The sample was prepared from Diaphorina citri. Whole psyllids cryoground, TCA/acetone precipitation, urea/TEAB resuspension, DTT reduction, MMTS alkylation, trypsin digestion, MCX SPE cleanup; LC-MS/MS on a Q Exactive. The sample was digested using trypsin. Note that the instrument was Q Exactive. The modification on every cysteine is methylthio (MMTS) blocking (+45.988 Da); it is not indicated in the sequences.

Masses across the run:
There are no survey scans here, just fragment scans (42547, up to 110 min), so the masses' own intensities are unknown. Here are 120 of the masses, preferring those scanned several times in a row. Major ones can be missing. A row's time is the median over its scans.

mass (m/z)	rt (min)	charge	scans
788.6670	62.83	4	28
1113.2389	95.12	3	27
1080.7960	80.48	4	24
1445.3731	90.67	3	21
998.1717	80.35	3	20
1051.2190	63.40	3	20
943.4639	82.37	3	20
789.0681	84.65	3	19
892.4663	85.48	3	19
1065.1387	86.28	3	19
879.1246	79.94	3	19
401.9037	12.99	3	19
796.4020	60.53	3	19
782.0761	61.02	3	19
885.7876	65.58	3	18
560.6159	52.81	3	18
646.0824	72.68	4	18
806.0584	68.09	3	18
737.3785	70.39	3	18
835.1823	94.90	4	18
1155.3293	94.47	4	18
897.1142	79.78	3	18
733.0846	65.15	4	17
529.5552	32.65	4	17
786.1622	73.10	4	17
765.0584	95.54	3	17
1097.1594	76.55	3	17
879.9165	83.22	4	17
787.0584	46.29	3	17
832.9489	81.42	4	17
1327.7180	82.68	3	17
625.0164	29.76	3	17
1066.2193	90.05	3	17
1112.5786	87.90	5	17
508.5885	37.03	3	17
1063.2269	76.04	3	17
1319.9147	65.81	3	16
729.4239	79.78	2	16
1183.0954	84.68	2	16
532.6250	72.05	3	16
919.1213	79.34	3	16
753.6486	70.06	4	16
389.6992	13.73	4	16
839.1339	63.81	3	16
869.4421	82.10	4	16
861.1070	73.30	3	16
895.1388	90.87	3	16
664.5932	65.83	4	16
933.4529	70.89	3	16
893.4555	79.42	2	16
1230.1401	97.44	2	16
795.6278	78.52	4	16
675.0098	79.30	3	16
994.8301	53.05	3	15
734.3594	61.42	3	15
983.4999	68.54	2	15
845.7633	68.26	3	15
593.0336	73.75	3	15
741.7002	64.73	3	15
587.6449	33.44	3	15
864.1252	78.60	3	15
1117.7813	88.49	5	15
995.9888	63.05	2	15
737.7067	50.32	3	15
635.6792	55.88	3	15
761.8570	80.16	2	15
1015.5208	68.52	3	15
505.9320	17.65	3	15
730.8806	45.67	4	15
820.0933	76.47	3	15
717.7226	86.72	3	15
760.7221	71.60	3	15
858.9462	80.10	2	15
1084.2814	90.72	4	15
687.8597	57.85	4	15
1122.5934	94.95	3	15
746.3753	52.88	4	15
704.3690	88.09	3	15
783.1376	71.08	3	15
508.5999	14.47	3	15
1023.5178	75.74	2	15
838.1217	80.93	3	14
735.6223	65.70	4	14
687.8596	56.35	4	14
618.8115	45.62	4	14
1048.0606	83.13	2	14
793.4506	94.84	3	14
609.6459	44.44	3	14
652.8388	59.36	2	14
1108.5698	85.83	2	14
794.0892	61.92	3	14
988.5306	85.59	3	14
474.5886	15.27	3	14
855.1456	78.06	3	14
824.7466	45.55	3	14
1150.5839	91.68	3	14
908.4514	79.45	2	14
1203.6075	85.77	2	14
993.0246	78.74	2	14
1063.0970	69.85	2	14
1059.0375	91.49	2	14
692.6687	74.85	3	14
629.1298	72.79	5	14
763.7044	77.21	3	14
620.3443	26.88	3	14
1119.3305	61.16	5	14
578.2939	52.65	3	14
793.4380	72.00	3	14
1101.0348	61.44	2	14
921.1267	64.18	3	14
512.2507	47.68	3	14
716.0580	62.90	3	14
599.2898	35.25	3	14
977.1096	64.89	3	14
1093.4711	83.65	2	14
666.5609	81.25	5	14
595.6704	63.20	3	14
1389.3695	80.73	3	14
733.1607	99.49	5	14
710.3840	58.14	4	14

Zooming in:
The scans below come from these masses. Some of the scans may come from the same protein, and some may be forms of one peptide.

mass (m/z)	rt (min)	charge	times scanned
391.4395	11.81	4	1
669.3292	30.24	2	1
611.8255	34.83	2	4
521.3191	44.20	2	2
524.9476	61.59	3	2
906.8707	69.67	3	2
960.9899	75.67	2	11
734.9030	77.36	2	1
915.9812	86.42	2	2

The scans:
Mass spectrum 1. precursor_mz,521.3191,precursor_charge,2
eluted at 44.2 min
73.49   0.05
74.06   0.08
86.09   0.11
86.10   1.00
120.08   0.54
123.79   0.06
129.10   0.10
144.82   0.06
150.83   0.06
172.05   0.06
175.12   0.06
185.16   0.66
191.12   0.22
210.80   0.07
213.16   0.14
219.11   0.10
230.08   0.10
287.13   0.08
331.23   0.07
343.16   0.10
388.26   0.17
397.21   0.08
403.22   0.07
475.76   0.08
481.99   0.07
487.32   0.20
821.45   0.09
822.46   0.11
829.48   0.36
Assignments: 331.23 is y3, 388.26 is y4, 487.32 is y5, 829.48 is y8, 213.16 is b2, 129.10 is y1-H2O, 185.16 is a2, 230.08 is int DN, 343.16 is int DNI, 86.10 is imm. L/I
Sequences that fit: {"LVDNIVGALK": "90%"}
Source protein: Catalase-like (LOC103512636, A0A3Q0J4K1)

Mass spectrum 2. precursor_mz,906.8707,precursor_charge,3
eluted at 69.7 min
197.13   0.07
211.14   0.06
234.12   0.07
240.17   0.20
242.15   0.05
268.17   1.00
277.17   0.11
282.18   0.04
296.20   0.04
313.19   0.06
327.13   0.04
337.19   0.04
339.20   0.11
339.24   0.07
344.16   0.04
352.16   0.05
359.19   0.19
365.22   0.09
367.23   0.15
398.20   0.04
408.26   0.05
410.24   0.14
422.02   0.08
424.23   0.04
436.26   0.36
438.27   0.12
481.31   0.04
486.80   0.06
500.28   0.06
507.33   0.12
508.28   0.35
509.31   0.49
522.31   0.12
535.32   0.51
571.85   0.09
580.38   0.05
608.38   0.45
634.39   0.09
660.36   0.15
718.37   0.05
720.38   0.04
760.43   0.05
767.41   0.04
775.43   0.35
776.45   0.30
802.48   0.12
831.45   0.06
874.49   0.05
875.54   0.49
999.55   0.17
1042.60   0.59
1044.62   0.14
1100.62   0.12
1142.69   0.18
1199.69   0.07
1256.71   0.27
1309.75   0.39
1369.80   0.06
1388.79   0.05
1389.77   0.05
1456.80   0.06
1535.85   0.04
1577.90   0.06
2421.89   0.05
Assignments: 508.28 is y4, 775.43 is y7, 1042.60 is y10, 1309.75 is y13, 197.13 is b2, 296.20 is b3, 367.23 is b4, 438.27 is b5, 509.31 is b6, 608.38 is b7, 776.45 is b9, 875.54 is b10, 1142.69 is b13, 660.36 is y6-H2O, 339.24 is a4, 481.31 is a6, 580.38 is a7, 242.15 is int VAA, 268.17 is int PVA, 313.19 is int VAAA, 339.20 is int PVAA, 365.22 is int PAVP, 410.24 is int PVAAA, 436.26 is int PAVPA, 535.32 is int PAVPAV
Sequences that fit: {"VPVAAAVPAVPAVPAVPAVPAVPAVPTYK": "90%"}
Source protein: Protein app1-like (LOC103511706, A0A1S3D6Q0)

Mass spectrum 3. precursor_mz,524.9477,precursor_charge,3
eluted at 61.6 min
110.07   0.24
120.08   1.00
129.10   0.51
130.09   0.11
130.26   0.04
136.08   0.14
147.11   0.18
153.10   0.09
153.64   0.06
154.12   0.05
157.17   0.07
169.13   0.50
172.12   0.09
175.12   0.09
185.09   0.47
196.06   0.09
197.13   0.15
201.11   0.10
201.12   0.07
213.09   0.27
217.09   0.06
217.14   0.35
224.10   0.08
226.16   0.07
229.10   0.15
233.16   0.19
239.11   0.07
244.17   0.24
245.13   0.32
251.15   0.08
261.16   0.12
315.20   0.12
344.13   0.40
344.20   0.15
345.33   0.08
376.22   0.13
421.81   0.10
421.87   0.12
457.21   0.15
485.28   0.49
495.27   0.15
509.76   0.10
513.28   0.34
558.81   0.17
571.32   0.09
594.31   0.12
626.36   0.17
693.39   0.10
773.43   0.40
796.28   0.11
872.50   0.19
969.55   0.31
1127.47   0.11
Assignments: 147.11 is y1, 376.22 is y3, 513.28 is y4, 626.36 is y5, 773.43 is y6, 872.50 is y7, 969.55 is y8, 485.28 is y8^2+, 558.81 is y9^2+, 213.09 is b2, 344.13 is b3, 457.21 is b4, 129.10 is y1-H2O, 130.09 is y1-NH3, 495.27 is y4-H2O, 185.09 is a2, 169.13 is int PV-CO, 197.13 is int PV, 201.11 is int PM-CO, 217.14 is int ML-CO, 229.10 is int PM, 233.16 is int LF-CO, 239.11 is int HT, 245.13 is int ML, 251.15 is int IH, 261.16 is int LF, 344.20 is int FPV, 110.07 is imm. H, 120.08 is imm. F
Sequences that fit: {"DPMLFPVFIHTQK": "99%"}
Source protein: Catalase-like (LOC103512636, A0A3Q0J4K1)

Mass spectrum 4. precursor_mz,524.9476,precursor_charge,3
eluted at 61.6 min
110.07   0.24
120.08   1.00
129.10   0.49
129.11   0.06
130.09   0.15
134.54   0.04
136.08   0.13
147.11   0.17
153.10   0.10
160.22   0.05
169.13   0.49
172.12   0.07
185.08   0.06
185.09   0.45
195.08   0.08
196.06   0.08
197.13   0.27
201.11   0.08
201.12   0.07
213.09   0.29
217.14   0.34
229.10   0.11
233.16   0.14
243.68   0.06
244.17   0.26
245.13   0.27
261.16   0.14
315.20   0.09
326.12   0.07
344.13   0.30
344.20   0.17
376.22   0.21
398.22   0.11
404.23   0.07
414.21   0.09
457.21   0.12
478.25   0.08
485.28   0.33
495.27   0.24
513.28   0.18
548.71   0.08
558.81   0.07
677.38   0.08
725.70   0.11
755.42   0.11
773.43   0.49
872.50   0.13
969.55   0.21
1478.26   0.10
Same precursor as scan 3 and at about the same time. The peaks in common include that scan's y1, y3, y4, y6, y7, y8, y8^2+ and y9^2+.
Assignments: 147.11 is y1, 376.22 is y3, 513.28 is y4, 773.43 is y6, 872.50 is y7, 969.55 is y8, 485.28 is y8^2+, 558.81 is y9^2+, 213.09 is b2, 344.13 is b3, 457.21 is b4, 129.10 is y1-H2O, 130.09 is y1-NH3, 495.27 is y4-H2O, 755.42 is y6-H2O, 195.08 is b2-H2O, 326.12 is b3-H2O, 185.09 is a2, 169.13 is int PV-CO, 197.13 is int PV, 201.11 is int PM-CO, 217.14 is int ML-CO, 229.10 is int PM, 233.16 is int LF-CO, 245.13 is int ML, 261.16 is int LF, 344.20 is int FPV, 110.07 is imm. H, 120.08 is imm. F
Sequences that fit: {"DPMLFPVFIHTQK": "99%"}
Source protein: Catalase-like (LOC103512636, A0A3Q0J4K1)

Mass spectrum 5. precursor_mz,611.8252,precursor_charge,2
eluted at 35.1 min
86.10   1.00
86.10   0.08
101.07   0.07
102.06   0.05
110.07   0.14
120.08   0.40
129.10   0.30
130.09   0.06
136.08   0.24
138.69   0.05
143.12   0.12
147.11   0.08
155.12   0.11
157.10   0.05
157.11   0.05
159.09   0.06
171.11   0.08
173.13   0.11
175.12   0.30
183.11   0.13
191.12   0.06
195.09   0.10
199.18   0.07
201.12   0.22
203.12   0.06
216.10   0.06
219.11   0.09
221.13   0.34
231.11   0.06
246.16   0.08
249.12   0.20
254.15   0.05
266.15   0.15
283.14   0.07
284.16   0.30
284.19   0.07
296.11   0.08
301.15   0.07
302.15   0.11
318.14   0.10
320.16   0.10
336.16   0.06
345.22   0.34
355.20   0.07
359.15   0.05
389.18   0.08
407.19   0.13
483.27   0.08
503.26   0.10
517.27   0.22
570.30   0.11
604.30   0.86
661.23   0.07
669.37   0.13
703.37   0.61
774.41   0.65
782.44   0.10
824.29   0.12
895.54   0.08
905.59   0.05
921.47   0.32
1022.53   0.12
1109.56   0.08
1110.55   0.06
Assignments: 175.12 is y1, 246.16 is y2, 345.22 is y3, 517.27 is y5, 604.30 is y6, 703.37 is y7, 774.41 is y8, 921.47 is y9, 1022.53 is y10, 1109.56 is y11, 201.12 is b2, 157.11 is y1-H2O, 183.11 is b2-H2O, 284.16 is b3-H2O, 173.13 is a2, 143.12 is int AV-CO, 171.11 is int AV, 191.12 is int FA-CO, 219.11 is int FA, 221.13 is int TF-CO, 231.11 is int TF-H2O, 249.12 is int TF, 302.15 is int TFA-H2O, 318.14 is int STF-H2O, 320.16 is int TFA, 336.16 is int STF, 359.15 is int VSGD, 407.19 is int STFA, 86.10 is imm. L/I, 120.08 is imm. F
Sequences that fit: {"LSTFAVSGDVAR": "99%"}
Source protein: Catalase-like (LOC103512636, A0A3Q0J4K1)

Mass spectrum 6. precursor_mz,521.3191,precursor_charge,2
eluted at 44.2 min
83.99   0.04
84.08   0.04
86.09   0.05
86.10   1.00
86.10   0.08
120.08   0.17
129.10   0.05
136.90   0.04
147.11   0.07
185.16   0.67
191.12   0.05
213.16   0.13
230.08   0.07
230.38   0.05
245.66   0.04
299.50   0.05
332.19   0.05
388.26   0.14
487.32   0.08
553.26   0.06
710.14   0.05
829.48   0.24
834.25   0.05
The same precursor as scan 1 and at about the same time. The peaks in common include scan 1's b2, y4, y5 and y8.
Assignments: 147.11 is y1, 388.26 is y4, 487.32 is y5, 829.48 is y8, 213.16 is b2, 129.10 is y1-H2O, 185.16 is a2, 230.08 is int DN, 84.08 is imm. K-NH3, 86.10 is imm. L/I
Sequences that fit: {"LVDNIVGALK": "90%"}
Source protein: Catalase-like (LOC103512636, A0A3Q0J4K1)

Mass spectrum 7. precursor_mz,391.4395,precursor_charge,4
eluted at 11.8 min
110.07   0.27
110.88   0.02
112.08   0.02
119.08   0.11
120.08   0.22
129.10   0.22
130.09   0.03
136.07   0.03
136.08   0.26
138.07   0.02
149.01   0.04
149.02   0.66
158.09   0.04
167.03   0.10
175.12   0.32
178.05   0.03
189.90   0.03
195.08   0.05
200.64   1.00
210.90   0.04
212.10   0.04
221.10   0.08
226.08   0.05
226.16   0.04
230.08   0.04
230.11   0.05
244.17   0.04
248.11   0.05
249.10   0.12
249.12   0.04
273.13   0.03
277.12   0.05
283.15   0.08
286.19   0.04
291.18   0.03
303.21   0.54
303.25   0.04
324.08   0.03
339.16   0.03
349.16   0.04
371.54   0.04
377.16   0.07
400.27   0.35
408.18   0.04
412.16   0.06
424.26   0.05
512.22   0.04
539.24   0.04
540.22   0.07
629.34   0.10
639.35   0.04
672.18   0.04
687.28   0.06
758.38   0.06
Assignments: 175.12 is y1, 303.21 is y2, 400.27 is y3, 200.64 is y3^2+, 629.34 is y5, 758.38 is y6, 230.11 is b2, 158.09 is y1-NH3, 286.19 is y2-NH3, 212.10 is b2-H2O, 226.16 is int PK, 230.08 is int ND, 249.12 is int FE-CO, 277.12 is int FE, 110.07 is imm. H, 120.08 is imm. F, 136.08 is imm. Y
Sequences that fit: {"TQQHYFENDPKR": "99%"}
Source protein: Alpha-1,4 glucan phosphorylase (LOC103512907, A0A1S4EG36)

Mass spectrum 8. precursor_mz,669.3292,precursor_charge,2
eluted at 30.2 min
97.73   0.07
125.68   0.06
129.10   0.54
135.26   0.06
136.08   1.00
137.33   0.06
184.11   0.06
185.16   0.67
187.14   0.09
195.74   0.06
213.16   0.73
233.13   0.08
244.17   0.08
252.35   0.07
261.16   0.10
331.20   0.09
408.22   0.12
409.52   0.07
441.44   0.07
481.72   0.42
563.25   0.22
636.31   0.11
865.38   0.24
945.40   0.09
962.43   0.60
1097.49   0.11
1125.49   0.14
Assignments: 261.16 is y3, 408.22 is y4, 636.31 is y6, 865.38 is y8, 962.43 is y9, 481.72 is y9^2+, 1125.49 is y10, 563.25 is y10^2+, 213.16 is b2, 129.10 is y1-H2O, 945.40 is y9-NH3, 185.16 is a2, 136.08 is imm. Y
Sequences that fit: {"VLYPNDNNFGGK": "99%"}
Source protein: Alpha-1,4 glucan phosphorylase (LOC103512907, A0A1S4EG36)

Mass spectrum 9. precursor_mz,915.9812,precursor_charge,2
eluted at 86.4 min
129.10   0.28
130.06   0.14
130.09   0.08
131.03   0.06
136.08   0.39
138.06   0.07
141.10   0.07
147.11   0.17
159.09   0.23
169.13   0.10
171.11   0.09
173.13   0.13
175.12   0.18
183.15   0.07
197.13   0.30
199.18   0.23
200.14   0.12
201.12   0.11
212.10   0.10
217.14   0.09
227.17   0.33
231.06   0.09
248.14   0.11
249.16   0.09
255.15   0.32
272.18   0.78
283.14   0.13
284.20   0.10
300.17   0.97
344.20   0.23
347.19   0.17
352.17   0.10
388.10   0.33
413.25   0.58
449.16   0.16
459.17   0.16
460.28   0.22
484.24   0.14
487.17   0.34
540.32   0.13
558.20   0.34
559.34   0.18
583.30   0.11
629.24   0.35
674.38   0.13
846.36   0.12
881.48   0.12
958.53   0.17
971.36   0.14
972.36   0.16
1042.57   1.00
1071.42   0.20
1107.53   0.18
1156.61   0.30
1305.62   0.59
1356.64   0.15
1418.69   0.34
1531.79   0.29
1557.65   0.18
Assignments: 147.11 is y1, 347.19 is y3, 460.28 is y4, 559.34 is y5, 674.38 is y6, 1042.57 is y10, 1156.61 is y11, 1305.62 is y12, 1418.69 is y13, 1531.79 is y14, 300.17 is b2, 413.25 is b3, 129.10 is y1-H2O, 130.09 is y1-NH3, 272.18 is a2, 173.13 is int SL-CO, 199.18 is int LL-CO, 201.12 is int SL, 212.10 is int NP, 227.17 is int LL, 284.20 is int VIA, 484.24 is int PSLAD, 159.09 is imm. W
Sequences that fit: {"WLLLCNPSLADVIAEK": "99%"}
Source protein: Alpha-1,4 glucan phosphorylase (LOC103512907, A0A1S4EG36)

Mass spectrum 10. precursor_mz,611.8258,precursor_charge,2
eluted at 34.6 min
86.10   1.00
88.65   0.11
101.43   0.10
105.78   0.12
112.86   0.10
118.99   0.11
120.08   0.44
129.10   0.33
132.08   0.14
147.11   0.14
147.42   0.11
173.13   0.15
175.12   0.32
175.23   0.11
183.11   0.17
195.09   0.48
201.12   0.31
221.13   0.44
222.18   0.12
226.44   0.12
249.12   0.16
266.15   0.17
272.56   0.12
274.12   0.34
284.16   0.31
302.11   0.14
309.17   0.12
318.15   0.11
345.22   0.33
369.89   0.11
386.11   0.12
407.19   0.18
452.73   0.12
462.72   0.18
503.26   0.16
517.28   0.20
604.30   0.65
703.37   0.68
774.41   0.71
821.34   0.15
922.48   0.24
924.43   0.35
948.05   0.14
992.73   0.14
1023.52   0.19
Same precursor as scan 5 and at about the same time. The peaks in common include that scan's b2, y1, y3, y5, y6, y7 and y8.
Assignments: 175.12 is y1, 345.22 is y3, 517.28 is y5, 604.30 is y6, 703.37 is y7, 774.41 is y8, 201.12 is b2, 452.73 is y9-NH3^2+, 183.11 is b2-H2O, 284.16 is b3-H2O, 173.13 is a2, 221.13 is int TF-CO, 249.12 is int TF, 86.10 is imm. L/I, 120.08 is imm. F
Sequences that fit: {"LSTFAVSGDVAR": "99%"}
Source protein: Catalase-like (LOC103512636, A0A3Q0J4K1)

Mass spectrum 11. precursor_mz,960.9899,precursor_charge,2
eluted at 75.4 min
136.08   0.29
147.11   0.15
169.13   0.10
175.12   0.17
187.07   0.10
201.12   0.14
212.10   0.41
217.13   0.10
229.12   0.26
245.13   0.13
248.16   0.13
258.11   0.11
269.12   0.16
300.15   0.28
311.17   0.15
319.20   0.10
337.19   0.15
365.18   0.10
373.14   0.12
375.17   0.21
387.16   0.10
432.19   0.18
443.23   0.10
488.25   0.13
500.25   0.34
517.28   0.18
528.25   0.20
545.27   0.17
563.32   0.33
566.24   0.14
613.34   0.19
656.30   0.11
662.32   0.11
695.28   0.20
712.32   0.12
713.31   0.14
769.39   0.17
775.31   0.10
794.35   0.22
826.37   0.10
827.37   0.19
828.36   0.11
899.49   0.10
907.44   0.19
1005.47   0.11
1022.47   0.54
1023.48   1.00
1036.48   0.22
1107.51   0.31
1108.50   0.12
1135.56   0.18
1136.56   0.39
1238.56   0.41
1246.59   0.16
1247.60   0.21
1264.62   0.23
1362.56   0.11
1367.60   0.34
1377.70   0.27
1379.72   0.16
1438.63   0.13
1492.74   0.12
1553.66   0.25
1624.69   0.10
Assignments: 147.11 is y1, 248.16 is y2, 319.20 is y3, 563.32 is y5, 712.32 is y6, 826.37 is y7, 1022.47 is y9, 1135.56 is y10, 545.27 is b5, 899.49 is b8, 695.28 is y6-NH3, 1005.47 is y9-NH3, 1246.59 is y11-NH3, 365.18 is b4-NH3, 528.25 is b5-NH3, 769.39 is b7-NH3, 517.28 is a5, 269.12 is int GPN, 311.17 is int PVN, 375.17 is int PNY, 432.19 is int GPNY, 488.25 is int PNYL, 136.08 is imm. Y, 1247.60 is y11-NH3 isotope
Sequences that fit: {"LGPNYLQLPVNCPFATK": "99%"}
Source protein: Catalase-like (LOC103512636, A0A3Q0J4K1)

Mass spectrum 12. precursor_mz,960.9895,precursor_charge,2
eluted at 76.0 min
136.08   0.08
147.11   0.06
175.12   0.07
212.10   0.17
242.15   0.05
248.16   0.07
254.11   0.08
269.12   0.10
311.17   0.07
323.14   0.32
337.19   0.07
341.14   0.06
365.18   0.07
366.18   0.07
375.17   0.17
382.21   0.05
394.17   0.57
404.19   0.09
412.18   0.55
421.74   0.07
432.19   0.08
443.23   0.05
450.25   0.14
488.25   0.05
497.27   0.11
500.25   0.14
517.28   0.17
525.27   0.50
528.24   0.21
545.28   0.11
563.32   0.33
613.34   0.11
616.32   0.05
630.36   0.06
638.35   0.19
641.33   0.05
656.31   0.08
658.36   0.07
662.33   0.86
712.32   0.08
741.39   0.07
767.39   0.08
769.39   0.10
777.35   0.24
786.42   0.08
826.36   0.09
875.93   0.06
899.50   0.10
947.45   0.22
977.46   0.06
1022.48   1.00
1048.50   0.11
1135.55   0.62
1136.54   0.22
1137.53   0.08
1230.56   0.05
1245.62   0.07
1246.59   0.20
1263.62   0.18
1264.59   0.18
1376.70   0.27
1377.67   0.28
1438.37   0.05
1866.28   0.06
The same precursor as scan 11. The peaks in common include scan 11's b8, y1, y2, y5, y6, y7, y9 and y10.
Assignments: 147.11 is y1, 248.16 is y2, 563.32 is y5, 712.32 is y6, 826.36 is y7, 1022.48 is y9, 1135.55 is y10, 1263.62 is y11, 1376.70 is y12, 875.93 is y15^2+, 382.21 is b4, 545.28 is b5, 658.36 is b6, 786.42 is b7, 899.50 is b8, 1245.62 is y11-H2O, 1246.59 is y11-NH3, 365.18 is b4-NH3, 528.24 is b5-NH3, 641.33 is b6-NH3, 769.39 is b7-NH3, 517.28 is a5, 630.36 is a6, 269.12 is int GPN, 311.17 is int PVN, 375.17 is int PNY, 432.19 is int GPNY, 488.25 is int PNYL, 136.08 is imm. Y
Sequences that fit: {"LGPNYLQLPVNCPFATK": "99%"}
Source protein: Catalase-like (LOC103512636, A0A3Q0J4K1)

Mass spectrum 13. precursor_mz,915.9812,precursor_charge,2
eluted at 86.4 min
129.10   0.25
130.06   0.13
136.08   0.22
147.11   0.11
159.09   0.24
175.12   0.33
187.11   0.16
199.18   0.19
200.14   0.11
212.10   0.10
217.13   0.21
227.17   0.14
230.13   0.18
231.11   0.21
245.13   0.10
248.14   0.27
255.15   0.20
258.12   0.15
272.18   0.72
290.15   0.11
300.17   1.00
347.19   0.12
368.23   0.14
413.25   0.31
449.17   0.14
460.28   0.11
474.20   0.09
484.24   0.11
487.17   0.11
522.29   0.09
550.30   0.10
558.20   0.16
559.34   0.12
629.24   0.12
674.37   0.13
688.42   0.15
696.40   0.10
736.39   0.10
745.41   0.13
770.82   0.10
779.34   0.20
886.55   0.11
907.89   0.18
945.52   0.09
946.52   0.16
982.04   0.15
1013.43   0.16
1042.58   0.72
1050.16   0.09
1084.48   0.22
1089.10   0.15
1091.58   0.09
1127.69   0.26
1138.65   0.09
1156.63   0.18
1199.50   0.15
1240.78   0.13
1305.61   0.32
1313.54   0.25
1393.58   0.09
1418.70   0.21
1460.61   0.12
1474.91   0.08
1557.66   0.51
The same precursor as scan 9 and at about the same time. Recurring here: that scan's y3, y4, y5, y6, y10, y11, y12 and y13.
Assignments: 147.11 is y1, 347.19 is y3, 460.28 is y4, 559.34 is y5, 674.37 is y6, 745.41 is y7, 945.52 is y9, 1042.58 is y10, 1156.63 is y11, 1305.61 is y12, 1418.70 is y13, 300.17 is b2, 413.25 is b3, 129.10 is y1-H2O, 272.18 is a2, 484.24 is int PSLAD, 159.09 is imm. W
Sequences that fit: {"WLLLCNPSLADVIAEK": "99%"}
Source protein: Alpha-1,4 glucan phosphorylase (LOC103512907, A0A1S4EG36)
Probably co-isolated: QFPFNDACQWFIDR, charge 2, m/z 916.90; its peaks: 175.12 is y1, 290.15 is y2, 550.30 is y4, 1013.43 is y7, 1199.50 is y9, 1313.54 is y10, 1460.61 is y11, 1557.66 is y12

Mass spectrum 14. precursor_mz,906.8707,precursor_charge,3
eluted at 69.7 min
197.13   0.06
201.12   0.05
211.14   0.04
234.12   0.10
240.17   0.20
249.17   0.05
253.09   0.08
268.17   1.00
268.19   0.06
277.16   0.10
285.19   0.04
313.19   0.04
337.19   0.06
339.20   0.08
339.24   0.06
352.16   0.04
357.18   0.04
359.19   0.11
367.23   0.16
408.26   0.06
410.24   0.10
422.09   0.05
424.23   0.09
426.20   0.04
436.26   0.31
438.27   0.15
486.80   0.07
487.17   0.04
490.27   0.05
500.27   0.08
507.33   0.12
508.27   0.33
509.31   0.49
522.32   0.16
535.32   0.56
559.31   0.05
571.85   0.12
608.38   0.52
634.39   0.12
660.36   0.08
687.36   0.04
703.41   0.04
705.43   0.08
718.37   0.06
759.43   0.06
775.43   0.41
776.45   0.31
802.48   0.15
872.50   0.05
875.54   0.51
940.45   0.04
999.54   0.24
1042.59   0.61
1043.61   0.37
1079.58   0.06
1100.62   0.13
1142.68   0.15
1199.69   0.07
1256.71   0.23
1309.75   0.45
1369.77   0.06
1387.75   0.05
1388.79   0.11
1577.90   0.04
The same precursor as scan 2 and at about the same time. The peaks in common include that scan's b7, b9, b10, b13, y4, y7, y10 and y13.
Assignments: 508.27 is y4, 775.43 is y7, 1042.59 is y10, 1309.75 is y13, 197.13 is b2, 367.23 is b4, 438.27 is b5, 509.31 is b6, 608.38 is b7, 705.43 is b8, 776.45 is b9, 875.54 is b10, 1043.61 is b12, 1142.68 is b13, 490.27 is y4-H2O, 339.24 is a4, 268.17 is int PVA, 313.19 is int VAAA, 339.20 is int PVAA, 410.24 is int PVAAA, 436.26 is int PAVPA, 535.32 is int PAVPAV
Sequences that fit: {"VPVAAAVPAVPAVPAVPAVPAVPAVPTYK": "98%"}
Source protein: Protein app1-like (LOC103511706, A0A1S3D6Q0)

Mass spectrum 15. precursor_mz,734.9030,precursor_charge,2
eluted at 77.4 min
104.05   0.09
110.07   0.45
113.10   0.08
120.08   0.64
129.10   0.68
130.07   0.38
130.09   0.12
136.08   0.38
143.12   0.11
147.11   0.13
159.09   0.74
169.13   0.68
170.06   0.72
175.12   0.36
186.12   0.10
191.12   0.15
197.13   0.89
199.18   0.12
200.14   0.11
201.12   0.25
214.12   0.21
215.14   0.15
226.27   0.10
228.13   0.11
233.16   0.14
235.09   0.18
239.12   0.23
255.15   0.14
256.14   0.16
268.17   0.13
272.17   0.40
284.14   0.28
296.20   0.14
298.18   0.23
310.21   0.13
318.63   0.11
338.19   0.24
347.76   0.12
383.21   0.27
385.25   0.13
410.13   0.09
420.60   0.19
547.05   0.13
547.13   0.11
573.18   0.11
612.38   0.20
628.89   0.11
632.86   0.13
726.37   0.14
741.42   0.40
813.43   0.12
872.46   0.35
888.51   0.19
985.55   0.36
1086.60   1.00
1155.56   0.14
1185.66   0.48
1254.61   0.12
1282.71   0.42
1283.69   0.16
Assignments: 175.12 is y1, 272.17 is y2, 385.25 is y3, 612.38 is y5, 741.42 is y6, 872.46 is y7, 985.55 is y8, 1086.60 is y9, 1185.66 is y10, 1282.71 is y11, 284.14 is b2, 383.21 is b3, 255.15 is y2-NH3, 632.86 is y11-H2O^2+, 256.14 is a2, 298.18 is int PVT, 104.05 is imm. M, 159.09 is imm. W
Sequences that fit: {"WPVTLMENLLPR": "99%"}
Source protein: Alpha-1,4 glucan phosphorylase (LOC103512907, A0A1S4EG36)

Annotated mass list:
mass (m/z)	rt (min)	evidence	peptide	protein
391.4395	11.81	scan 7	TQQHYFENDPKR	Alpha-1,4 glucan phosphorylase (A0A1S4EG36)
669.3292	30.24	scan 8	VLYPNDNNFGGK	Alpha-1,4 glucan phosphorylase (A0A1S4EG36)
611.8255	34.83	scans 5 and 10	LSTFAVSGDVAR	Catalase-like (A0A3Q0J4K1)
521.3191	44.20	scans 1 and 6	LVDNIVGALK	Catalase-like (A0A3Q0J4K1)
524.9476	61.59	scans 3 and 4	DPMLFPVFIHTQK	Catalase-like (A0A3Q0J4K1)
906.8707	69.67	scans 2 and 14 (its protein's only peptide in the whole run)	VPVAAAVPAVPAVPAVPAVPAVPAVPTYK	Protein app1-like (A0A1S3D6Q0) (rests on one peptide)
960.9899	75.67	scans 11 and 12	LGPNYLQLPVNCPFATK	Catalase-like (A0A3Q0J4K1)
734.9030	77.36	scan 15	WPVTLMENLLPR	Alpha-1,4 glucan phosphorylase (A0A1S4EG36)
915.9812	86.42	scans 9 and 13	WLLLCNPSLADVIAEK	Alpha-1,4 glucan phosphorylase (A0A1S4EG36)

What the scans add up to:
- Scans 1, 3, 4, 5, 6, 10, 11 and 12: 4 peptides of Catalase-like (LOC103512636, A0A3Q0J4K1). These scans cover residues 34-46, 206-222, 259-270 and 297-306 of its 322 residues.
- Scans 7, 8, 9, 13 and 15: 4 peptides of Alpha-1,4 glucan phosphorylase (LOC103512907, A0A1S4EG36). These scans cover residues 71-82, 226-237, 335-346 and 439-454 of its 526 residues.